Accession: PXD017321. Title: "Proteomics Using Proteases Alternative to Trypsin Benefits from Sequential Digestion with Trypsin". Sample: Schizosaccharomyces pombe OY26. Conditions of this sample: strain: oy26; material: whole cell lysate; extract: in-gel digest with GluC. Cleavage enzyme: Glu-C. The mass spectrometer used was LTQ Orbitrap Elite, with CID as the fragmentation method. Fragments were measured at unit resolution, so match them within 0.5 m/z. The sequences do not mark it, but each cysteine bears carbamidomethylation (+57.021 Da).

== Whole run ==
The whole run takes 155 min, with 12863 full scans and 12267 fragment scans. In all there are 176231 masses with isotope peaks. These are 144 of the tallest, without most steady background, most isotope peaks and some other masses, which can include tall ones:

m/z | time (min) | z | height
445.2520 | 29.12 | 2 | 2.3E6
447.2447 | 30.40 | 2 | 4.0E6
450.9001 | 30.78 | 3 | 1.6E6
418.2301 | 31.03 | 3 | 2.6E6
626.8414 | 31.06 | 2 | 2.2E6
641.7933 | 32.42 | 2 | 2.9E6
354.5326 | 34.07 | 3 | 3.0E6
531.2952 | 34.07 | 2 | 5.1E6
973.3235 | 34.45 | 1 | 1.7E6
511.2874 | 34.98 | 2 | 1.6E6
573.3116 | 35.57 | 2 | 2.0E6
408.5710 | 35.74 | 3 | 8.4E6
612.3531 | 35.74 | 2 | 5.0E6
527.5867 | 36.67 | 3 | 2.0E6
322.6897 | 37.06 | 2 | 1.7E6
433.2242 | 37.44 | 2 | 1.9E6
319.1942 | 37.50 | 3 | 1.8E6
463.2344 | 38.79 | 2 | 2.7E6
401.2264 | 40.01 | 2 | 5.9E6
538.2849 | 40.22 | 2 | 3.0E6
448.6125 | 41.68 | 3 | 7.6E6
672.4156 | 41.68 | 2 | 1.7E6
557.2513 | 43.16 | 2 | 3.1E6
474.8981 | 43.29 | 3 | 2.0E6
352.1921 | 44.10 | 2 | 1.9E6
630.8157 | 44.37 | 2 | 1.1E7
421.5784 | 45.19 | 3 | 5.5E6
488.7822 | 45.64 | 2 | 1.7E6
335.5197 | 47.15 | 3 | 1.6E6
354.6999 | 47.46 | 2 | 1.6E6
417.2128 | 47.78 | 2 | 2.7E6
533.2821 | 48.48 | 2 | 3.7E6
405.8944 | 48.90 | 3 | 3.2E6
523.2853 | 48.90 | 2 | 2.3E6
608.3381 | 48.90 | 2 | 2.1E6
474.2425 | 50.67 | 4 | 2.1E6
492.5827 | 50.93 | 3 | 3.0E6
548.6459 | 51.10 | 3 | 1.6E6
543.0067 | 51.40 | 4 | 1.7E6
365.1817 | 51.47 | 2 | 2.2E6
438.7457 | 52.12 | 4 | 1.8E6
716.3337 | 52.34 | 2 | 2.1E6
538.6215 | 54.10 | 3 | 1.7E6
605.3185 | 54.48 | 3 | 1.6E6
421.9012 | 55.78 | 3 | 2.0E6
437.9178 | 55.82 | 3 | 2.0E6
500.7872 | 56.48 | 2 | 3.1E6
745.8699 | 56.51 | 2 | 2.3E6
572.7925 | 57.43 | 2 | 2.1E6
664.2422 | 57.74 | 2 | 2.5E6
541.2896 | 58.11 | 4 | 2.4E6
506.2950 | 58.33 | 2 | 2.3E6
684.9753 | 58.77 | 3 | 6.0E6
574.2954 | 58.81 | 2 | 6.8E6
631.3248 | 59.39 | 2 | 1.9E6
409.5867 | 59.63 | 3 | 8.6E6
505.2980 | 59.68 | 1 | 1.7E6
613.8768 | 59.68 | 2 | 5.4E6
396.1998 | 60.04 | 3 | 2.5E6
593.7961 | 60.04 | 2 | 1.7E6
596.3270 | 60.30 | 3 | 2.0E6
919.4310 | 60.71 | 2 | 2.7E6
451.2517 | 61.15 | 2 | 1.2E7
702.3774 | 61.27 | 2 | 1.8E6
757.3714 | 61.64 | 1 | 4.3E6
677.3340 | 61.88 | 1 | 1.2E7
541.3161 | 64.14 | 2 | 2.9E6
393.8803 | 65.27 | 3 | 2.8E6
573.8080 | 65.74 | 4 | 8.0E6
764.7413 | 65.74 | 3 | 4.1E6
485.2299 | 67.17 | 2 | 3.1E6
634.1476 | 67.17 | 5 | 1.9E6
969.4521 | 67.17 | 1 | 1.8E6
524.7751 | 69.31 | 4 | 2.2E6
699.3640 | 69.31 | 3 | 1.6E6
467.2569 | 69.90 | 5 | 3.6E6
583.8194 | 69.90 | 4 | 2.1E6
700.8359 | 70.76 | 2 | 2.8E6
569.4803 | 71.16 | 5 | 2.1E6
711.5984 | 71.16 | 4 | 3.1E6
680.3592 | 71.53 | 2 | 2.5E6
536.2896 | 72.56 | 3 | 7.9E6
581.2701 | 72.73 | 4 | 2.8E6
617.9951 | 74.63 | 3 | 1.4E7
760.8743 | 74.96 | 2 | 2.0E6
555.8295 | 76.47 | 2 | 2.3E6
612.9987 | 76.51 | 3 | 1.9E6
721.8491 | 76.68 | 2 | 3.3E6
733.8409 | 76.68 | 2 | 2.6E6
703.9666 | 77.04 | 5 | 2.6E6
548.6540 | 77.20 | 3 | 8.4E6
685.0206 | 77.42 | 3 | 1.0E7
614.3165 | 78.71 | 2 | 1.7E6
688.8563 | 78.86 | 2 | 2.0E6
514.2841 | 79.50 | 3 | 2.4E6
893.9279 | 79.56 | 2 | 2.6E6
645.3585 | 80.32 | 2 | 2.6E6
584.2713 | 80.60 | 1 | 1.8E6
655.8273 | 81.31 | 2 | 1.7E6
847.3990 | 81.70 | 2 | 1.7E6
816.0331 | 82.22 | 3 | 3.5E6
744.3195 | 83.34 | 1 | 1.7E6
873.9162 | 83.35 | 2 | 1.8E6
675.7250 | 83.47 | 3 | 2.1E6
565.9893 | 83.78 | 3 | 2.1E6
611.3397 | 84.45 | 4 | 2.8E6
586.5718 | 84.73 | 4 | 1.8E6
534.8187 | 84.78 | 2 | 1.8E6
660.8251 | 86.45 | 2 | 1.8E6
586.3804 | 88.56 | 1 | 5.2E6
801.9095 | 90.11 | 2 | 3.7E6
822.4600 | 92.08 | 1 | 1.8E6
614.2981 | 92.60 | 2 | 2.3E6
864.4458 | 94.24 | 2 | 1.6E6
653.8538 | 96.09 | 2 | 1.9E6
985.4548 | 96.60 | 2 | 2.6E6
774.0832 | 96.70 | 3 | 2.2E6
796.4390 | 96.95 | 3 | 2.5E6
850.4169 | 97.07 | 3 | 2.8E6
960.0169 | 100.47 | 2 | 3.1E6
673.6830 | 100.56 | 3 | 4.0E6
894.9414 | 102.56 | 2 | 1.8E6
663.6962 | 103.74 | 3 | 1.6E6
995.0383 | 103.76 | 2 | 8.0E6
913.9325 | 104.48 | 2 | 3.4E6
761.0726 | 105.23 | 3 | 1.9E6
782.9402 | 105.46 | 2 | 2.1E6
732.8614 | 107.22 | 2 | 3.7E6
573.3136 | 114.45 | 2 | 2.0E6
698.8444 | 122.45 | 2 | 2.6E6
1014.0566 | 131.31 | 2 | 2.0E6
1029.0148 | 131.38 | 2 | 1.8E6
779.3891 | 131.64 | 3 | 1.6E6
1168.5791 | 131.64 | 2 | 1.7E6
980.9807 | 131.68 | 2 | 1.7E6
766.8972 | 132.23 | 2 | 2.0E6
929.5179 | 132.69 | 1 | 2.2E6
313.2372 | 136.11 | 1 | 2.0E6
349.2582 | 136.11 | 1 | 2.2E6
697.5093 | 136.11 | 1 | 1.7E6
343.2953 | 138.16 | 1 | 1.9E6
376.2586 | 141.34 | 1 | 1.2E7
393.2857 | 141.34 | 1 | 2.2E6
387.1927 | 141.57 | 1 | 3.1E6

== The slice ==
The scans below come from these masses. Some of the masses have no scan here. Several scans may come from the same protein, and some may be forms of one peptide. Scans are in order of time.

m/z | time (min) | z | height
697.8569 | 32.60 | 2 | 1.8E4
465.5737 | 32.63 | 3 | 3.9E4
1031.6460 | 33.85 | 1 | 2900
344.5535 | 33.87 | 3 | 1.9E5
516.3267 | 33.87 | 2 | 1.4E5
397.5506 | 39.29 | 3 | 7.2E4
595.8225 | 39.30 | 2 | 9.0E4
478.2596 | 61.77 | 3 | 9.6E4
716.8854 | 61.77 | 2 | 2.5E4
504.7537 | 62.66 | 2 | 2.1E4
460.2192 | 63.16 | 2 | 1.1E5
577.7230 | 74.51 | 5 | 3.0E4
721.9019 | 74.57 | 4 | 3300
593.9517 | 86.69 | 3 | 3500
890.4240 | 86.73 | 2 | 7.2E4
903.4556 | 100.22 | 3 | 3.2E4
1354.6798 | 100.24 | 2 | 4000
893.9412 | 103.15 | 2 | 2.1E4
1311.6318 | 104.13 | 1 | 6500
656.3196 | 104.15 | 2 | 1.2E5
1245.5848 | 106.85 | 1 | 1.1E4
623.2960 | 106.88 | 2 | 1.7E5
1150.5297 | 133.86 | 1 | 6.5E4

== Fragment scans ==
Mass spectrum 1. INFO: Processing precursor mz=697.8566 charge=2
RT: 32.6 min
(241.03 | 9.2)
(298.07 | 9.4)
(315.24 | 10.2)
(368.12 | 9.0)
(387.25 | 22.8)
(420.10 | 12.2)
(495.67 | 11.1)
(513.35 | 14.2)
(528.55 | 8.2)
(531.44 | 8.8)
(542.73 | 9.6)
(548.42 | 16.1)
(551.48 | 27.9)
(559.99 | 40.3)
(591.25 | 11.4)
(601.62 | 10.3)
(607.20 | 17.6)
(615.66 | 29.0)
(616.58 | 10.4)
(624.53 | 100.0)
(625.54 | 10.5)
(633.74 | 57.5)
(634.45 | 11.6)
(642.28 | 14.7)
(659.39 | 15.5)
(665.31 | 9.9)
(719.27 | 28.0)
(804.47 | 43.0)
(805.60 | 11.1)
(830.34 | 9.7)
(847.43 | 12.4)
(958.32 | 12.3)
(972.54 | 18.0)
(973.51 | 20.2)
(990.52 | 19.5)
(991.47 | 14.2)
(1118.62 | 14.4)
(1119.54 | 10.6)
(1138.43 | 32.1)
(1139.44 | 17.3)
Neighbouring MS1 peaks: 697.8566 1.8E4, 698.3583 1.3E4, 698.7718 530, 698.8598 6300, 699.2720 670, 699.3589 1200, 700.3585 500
What each peak is: y3-18 = 387.25, b4-17 = 531.44, b4 = 548.42, b8^2 = 559.99, y4 = 591.25, b9^2 = 624.53, y9^2 = 633.74, b5-17 = 659.39, y5 = 719.27, b6 = 804.47, b6 13C = 805.60, y6-17 = 830.34, y6 = 847.43, b7-18 = 972.54, b7-17 = 973.51, b7 = 990.52, b7 13C = 991.47, b8 = 1118.62, b8 13C = 1119.54, y8 = 1138.43, y8 13C = 1139.44
First choice: KKYQQKWQEE
Conf.: 99%

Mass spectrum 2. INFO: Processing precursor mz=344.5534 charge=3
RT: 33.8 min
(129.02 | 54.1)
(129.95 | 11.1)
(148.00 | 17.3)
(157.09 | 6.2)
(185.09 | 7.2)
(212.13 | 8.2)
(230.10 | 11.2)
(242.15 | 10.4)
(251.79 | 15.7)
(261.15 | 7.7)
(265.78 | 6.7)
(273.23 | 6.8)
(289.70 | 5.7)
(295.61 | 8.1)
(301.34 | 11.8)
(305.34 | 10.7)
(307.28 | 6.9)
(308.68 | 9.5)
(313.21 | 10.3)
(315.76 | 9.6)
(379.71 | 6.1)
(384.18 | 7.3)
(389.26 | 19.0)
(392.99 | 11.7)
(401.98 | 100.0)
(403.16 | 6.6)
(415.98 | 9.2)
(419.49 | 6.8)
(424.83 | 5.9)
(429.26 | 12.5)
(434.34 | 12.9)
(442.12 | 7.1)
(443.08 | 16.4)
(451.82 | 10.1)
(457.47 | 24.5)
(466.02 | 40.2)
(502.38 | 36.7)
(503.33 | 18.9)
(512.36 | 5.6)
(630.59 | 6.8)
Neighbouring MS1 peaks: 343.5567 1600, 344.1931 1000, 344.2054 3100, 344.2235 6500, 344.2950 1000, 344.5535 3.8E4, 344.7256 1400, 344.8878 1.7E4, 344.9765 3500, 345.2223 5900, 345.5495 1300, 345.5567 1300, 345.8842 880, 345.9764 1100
What each peak is: y1 = 148.00, b2-18 = 212.13, b2 = 230.10, y4^2 = 251.79, y2 = 261.15, b5^2 = 265.78, b8^3 = 295.61, b3-18 or b6-18^2 = 313.21, y5^2 = 315.76, b4-18 = 384.18, y3 = 389.26, y7^2 = 401.98, b8^2 = 443.08, y8^2 = 466.02, y4 = 502.38, b5-18 = 512.36
First choice: TKTAKLKLE
Conf.: 99%

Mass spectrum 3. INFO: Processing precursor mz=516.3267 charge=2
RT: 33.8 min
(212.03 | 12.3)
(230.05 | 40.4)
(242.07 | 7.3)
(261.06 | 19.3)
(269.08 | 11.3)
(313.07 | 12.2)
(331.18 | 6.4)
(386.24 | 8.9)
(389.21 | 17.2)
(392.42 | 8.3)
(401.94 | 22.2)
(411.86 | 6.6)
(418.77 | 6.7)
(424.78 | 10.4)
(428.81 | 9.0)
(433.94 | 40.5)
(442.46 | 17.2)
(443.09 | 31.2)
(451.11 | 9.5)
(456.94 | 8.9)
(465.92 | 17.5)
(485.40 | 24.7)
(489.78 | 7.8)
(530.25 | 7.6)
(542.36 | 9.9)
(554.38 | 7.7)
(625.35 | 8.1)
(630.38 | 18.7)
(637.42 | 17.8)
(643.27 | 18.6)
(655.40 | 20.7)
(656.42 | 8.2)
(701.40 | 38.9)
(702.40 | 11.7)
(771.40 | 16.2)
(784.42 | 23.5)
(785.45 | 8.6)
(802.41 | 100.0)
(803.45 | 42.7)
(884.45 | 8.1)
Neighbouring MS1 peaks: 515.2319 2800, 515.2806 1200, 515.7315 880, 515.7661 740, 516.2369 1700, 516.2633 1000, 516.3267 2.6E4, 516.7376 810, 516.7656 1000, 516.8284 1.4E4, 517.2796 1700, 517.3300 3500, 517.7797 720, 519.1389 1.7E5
Same neutral mass as scan 2, at another charge and at about the same time. The peaks in common include that scan's b2, y2, y3, y7^2 and y8^2.
What each peak is: b2-18 = 212.03, b2 = 230.05, y2 = 261.06, b3-18 = 313.07, b3 = 331.18, b7^2 = 386.24, y3 = 389.21, y7^2 = 401.94, y8^2 = 465.92, b5 = 530.25, b6-18 = 625.35, y5 = 630.38, b6 = 643.27, y6 = 701.40, y6 13C = 702.40, b7 = 771.40, y7-18 = 784.42, y7-18 13C = 785.45, y7 = 802.41, y7 13C = 803.45, b8 = 884.45
First choice: TKTAKLKLE
Conf.: 99%

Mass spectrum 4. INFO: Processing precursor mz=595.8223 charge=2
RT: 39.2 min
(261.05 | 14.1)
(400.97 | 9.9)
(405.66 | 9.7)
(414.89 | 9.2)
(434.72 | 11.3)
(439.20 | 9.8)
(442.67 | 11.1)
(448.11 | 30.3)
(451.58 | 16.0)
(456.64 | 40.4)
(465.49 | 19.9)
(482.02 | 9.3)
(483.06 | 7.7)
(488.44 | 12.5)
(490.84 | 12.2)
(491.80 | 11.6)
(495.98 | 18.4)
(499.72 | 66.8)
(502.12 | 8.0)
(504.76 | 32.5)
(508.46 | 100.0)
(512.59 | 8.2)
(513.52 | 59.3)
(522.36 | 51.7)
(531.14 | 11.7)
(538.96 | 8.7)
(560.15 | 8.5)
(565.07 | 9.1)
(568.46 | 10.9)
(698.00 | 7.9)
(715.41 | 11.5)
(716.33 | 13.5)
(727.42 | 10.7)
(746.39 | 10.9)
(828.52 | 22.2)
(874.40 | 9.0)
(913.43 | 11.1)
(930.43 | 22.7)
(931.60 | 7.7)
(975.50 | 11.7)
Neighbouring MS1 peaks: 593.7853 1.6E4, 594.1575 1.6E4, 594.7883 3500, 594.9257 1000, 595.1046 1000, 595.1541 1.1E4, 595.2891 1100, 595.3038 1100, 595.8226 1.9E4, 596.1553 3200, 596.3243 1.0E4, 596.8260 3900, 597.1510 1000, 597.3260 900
What each peak is: y2 = 261.05, y8^2 = 488.44, b9^2 = 522.36, y9^2 = 538.96, b6 = 716.33, y6 = 746.39, y7 = 874.40, b8-17 = 913.43, b8 = 930.43, b8 13C = 931.60, y8 = 975.50
First choice: NTTKRDTLIE
Conf.: 99%

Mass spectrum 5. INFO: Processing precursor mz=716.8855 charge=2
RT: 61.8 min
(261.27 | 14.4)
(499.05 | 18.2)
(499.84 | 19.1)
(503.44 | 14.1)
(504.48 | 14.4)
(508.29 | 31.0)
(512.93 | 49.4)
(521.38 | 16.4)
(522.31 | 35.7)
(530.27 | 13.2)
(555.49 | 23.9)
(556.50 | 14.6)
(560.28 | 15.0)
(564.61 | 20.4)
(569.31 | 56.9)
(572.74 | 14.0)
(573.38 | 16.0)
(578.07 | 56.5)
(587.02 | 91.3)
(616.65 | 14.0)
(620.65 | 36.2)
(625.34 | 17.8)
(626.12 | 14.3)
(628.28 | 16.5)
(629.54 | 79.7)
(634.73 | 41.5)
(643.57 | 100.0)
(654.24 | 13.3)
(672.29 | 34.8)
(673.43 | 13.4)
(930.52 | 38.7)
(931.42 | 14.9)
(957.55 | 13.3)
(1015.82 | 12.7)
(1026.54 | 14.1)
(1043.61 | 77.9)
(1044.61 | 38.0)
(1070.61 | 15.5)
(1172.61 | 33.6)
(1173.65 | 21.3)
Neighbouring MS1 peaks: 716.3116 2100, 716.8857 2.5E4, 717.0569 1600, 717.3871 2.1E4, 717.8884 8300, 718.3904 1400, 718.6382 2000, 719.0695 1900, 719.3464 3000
Against scan 4, the neutral mass is about 242.13 Da heavier. Recurring here: that scan's b8, b9^2 and y2.
What each peak is: y2 = 261.27, y4 = 503.44, b9^2 = 522.31, a5 = 573.38, b10^2 = 587.02, b11^2 = 643.57, b8 = 930.52, b8 13C = 931.42, b9-17 = 1026.54, b9 = 1043.61, b9 13C = 1044.61, b10 = 1172.61, b10 13C = 1173.65
First choice: NTTKRDTLIELE
Conf.: 90%

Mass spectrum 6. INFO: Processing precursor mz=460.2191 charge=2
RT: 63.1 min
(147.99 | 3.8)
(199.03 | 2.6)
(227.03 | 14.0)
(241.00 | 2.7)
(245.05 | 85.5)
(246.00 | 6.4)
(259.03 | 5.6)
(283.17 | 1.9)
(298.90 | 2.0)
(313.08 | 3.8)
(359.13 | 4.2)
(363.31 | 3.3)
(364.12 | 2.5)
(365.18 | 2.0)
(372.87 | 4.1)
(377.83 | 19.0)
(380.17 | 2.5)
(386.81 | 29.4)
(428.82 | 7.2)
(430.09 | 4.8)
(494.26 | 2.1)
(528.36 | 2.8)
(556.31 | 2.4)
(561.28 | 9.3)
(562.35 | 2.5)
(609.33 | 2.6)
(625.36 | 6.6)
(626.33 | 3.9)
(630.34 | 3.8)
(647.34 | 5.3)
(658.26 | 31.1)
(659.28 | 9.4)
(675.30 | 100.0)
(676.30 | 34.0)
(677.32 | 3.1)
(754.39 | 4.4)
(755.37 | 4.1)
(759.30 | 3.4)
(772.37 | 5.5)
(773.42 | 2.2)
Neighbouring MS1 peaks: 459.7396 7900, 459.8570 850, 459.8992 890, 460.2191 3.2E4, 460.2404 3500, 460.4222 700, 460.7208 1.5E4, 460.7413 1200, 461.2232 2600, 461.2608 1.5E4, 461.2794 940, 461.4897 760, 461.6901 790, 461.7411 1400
What each peak is: y1 = 147.99, y2-18 = 227.03, y2 = 245.05, a2 = 283.17, y3 = 359.13, y6-18^2 or b6-18^2 = 377.83, y6^2 or b6^2 = 386.81, b3-18 = 430.09, b4 = 561.28, b4 13C = 562.35, y5 = 609.33, a5 = 647.34, b5-17 = 658.26, b5-17 13C = 659.28, b5 = 675.30, b5 13C = 676.30
First choice: FYHLNPE
Conf.: 95%

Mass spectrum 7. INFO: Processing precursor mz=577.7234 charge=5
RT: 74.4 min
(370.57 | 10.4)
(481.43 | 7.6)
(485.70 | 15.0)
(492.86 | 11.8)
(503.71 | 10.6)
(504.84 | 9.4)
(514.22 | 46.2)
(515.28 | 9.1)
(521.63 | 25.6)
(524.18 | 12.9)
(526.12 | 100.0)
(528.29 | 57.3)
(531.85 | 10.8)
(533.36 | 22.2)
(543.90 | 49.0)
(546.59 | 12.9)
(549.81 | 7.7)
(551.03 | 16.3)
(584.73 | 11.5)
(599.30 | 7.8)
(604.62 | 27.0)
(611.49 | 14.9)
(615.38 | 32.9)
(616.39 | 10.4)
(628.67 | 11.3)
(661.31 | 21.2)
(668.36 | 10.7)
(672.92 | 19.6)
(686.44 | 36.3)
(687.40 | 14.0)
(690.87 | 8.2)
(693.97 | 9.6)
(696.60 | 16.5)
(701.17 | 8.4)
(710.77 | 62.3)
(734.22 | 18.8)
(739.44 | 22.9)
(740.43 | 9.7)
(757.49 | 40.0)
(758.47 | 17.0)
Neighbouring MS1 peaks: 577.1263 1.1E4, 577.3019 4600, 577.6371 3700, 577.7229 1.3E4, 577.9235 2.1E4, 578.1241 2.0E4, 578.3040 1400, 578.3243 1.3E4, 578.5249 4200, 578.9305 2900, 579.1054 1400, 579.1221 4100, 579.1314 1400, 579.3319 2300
What each peak is: b5-17 = 481.43, y4 = 514.22, y4 13C = 515.28, b6 = 611.49, y5 = 615.38, y5 13C = 616.39, y6 = 686.44, y6 13C = 687.40, b7 or y7-18 = 739.44, y7 = 757.49, y7 13C = 758.47
First choice: AARKALQSIDLSNKKVCMIAATLRPE
Conf.: 90%

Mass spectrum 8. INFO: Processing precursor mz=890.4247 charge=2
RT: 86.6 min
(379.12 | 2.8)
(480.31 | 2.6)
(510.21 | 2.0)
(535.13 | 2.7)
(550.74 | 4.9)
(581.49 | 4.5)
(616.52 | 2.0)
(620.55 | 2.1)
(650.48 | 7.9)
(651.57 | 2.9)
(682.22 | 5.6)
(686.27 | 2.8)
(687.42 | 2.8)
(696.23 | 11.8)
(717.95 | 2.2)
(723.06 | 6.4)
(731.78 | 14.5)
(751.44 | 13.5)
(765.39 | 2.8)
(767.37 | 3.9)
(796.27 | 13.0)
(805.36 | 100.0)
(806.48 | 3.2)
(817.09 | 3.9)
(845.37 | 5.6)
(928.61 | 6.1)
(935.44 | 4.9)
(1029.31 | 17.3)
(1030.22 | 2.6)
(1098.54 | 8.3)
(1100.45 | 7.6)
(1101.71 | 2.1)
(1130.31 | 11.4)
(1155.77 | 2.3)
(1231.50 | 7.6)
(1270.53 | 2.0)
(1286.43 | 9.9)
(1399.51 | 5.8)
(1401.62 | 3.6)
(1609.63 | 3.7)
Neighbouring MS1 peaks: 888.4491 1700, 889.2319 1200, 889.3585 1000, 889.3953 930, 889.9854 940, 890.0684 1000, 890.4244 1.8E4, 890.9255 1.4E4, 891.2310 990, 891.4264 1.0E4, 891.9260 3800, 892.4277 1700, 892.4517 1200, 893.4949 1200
What each peak is: y3 = 379.12, y4 = 510.21, b6 = 650.48, b6 13C = 651.57, y6 = 682.22, b7 = 751.44, y14-18^2 = 796.27, y14^2 = 805.36, y7 = 845.37, b9 = 935.44, y9 = 1029.31, y9 13C = 1030.22, b10 = 1098.54, y10 = 1130.31, b12 = 1270.53, y11 = 1286.43, y12 = 1399.51, b13 = 1401.62, y14 = 1609.63
First choice: AVPIIRTPSYGDMCAE
Conf.: 99%

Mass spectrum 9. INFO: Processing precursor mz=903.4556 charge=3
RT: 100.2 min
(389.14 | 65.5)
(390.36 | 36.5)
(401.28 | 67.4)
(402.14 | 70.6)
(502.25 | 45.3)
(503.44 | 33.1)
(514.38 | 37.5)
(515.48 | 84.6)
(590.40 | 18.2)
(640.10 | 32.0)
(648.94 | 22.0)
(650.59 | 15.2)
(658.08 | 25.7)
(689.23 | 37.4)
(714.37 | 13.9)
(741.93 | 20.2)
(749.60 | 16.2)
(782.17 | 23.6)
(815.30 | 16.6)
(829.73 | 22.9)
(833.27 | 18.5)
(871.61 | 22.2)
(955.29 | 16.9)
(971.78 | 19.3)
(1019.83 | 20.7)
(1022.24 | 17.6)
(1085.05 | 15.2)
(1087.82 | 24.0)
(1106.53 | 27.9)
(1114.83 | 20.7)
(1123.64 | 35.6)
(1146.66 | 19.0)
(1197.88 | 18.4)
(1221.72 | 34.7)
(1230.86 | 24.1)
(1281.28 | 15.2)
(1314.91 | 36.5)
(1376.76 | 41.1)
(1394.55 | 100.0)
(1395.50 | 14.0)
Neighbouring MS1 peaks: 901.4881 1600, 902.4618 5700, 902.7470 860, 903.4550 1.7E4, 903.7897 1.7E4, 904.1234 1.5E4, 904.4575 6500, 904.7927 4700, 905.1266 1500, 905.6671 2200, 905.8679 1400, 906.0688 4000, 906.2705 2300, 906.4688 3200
What each peak is: b11^2 = 514.38, b14-18^2 = 648.94, b14^2 = 658.08, b9 = 829.73, b23-18^2 = 1114.83, b23^2 = 1123.64, b13-18 or y24^2 = 1197.88, b25-18^2 = 1221.72, b25^2 = 1230.86, b26^2 = 1281.28, b14 = 1314.91, y13 = 1394.55, y13 13C = 1395.50
First choice: TVLATKGTGVVTSVPSDSPDDFATLTE
Conf.: 90%

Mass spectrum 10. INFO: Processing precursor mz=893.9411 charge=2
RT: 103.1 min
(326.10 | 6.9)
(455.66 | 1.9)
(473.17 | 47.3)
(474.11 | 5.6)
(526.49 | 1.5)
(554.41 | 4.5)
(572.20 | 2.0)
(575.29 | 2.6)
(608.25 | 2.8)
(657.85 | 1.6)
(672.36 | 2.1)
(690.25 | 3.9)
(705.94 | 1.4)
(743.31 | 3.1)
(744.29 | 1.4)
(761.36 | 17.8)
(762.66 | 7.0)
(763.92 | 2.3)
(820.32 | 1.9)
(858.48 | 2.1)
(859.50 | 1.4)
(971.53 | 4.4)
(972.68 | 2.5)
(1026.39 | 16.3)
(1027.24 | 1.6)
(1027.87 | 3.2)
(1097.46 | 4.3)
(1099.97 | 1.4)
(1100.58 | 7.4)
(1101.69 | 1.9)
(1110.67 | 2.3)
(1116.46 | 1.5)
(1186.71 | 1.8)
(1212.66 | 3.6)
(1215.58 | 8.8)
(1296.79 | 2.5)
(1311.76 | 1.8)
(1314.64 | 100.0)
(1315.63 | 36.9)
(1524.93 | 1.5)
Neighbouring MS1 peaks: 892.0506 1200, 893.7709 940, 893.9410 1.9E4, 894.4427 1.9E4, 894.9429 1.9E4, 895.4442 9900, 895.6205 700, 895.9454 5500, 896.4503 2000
What each peak is: y4 = 473.17, y4 13C = 474.11, y5-18 = 554.41, y5 = 572.20, b5 = 575.29, b11^2 = 608.25, b6-18 = 672.36, b6 = 690.25, b7-18 = 743.31, b7 = 761.36, b8 = 858.48, b8 13C = 859.50, b9 = 971.53, b9 13C = 972.68, y9 = 1026.39, y9 13C = 1027.24, y10 = 1097.46, b10 = 1100.58, b10 13C = 1101.69, y11 = 1212.66, b11 = 1215.58, b12 = 1314.64, b12 13C = 1315.63
First choice: KAFEVDAPLEDVPIDE
Conf.: 99%

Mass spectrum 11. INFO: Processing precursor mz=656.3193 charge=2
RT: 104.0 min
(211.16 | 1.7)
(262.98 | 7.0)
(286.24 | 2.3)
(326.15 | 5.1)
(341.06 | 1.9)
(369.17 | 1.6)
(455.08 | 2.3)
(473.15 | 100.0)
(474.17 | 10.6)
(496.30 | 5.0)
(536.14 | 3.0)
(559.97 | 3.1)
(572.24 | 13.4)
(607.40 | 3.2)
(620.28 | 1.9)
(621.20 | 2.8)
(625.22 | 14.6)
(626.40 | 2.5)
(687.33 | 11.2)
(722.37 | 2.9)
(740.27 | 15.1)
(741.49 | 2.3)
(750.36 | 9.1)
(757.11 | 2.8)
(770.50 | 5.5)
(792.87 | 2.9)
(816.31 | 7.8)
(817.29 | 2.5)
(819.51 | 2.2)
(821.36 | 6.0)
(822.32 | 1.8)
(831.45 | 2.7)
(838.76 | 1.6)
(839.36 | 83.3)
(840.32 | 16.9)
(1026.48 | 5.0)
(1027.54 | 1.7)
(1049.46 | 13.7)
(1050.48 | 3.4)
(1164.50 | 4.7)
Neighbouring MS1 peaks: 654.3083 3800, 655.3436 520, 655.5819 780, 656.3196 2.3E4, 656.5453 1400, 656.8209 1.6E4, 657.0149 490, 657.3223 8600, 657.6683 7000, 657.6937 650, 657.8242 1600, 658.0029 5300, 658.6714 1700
Against scan 10, the neutral mass is about 475.24 Da lighter. Shared peaks include scan 10's y4, y5 and y9. Shifted by that mass: scan 10's b7 to 286.24 (b3 here), b9 to 496.30 (b5 here), b10 to 625.22 (b6 here), b11 to 740.27 (b7 here), b12 to 839.36 (b8 here).
What each peak is: y2 = 262.98, b3 = 286.24, y4-18 = 455.08, y4 = 473.15, y4 13C = 474.17, b5 = 496.30, y5 = 572.24, b6 = 625.22, b6 13C = 626.40, y6 = 687.33, b7-18 = 722.37, b7 = 740.27, y7 = 816.31, y7 13C = 817.29, b8-18 = 821.36, b8 = 839.36, b8 13C = 840.32, y9 = 1026.48, y9 13C = 1027.54, b10 = 1049.46, b10 13C = 1050.48, b11 = 1164.50
First choice: VDAPLEDVPIDE
Conf.: 99%

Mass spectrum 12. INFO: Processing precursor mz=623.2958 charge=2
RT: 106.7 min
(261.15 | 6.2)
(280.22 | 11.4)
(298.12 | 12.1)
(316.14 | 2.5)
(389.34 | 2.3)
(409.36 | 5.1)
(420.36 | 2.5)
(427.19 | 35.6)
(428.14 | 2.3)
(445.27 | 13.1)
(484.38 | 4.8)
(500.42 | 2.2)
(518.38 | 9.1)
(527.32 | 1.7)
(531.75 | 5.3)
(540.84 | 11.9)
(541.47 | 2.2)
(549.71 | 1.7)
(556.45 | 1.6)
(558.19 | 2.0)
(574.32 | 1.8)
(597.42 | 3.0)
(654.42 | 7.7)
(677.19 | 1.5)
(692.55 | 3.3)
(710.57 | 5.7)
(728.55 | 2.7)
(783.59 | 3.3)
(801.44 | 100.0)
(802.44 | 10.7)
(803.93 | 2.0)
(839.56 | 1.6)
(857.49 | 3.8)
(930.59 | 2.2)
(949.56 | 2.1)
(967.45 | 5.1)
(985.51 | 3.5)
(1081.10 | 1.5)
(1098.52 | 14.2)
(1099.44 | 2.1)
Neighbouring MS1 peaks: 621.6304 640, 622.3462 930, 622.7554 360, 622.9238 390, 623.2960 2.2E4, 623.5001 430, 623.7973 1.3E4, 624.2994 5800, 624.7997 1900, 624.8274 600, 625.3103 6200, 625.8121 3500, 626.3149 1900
What each peak is: y2 = 261.15, b3-18 = 298.12, b3 = 316.14, y3 = 389.34, b4-18 = 427.19, b4-18 13C = 428.14, b4 = 445.27, y4-18 = 500.42, y4 = 518.38, b7-18 = 710.57, b7 = 728.55, y7-18 = 783.59, y7 = 801.44, y7 13C = 802.44, b8 = 857.49, y8 = 930.59, b9-18 = 967.45, b9 = 985.51, b10 = 1098.52, b10 13C = 1099.44
First choice: [Acetyl]-ATTEPSVEQLE
Conf.: 99%

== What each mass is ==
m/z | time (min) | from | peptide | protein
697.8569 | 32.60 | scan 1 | KKYQQKWQEE | lrs1
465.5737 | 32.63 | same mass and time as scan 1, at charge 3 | KKYQQKWQEE | lrs1
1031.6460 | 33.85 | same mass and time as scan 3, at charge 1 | TKTAKLKLE | lrs1
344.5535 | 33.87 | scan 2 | TKTAKLKLE | lrs1
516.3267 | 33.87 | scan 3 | TKTAKLKLE | lrs1
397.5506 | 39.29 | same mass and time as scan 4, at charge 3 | NTTKRDTLIE | lrs1
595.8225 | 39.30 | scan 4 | NTTKRDTLIE | lrs1
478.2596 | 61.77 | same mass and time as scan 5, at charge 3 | NTTKRDTLIELE | lrs1
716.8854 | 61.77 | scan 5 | NTTKRDTLIELE | lrs1
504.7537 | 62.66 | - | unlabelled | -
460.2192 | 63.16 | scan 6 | FYHLNPE | lrs1
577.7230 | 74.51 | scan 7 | AARKALQSIDLSNKKVCMIAATLRPE | lrs1
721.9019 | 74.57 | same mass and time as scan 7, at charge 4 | AARKALQSIDLSNKKVCMIAATLRPE | lrs1
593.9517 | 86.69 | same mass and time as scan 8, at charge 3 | AVPIIRTPSYGDMCAE | lrs1
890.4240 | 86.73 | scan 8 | AVPIIRTPSYGDMCAE | lrs1
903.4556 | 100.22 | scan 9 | TVLATKGTGVVTSVPSDSPDDFATLTE | lrs1
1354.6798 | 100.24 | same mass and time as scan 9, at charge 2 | TVLATKGTGVVTSVPSDSPDDFATLTE | lrs1
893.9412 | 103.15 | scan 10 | KAFEVDAPLEDVPIDE | lrs1
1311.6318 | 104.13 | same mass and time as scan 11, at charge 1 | VDAPLEDVPIDE | lrs1
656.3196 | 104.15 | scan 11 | VDAPLEDVPIDE | lrs1
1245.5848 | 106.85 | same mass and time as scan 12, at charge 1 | [Acetyl]-ATTEPSVEQLE | lrs1
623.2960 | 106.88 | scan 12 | [Acetyl]-ATTEPSVEQLE | lrs1
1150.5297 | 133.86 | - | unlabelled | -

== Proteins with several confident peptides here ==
- Scans 1, 2, 3, 4, 5, 6, 7, 8, 9, 10, 11 and 12: 11 peptides of Putative leucine--tRNA ligase, cytoplasmic (lrs1, Q10490). These scans cover residues 2-59, 299-324, 407-433, 440-446 and 452-467 of its 1111 residues.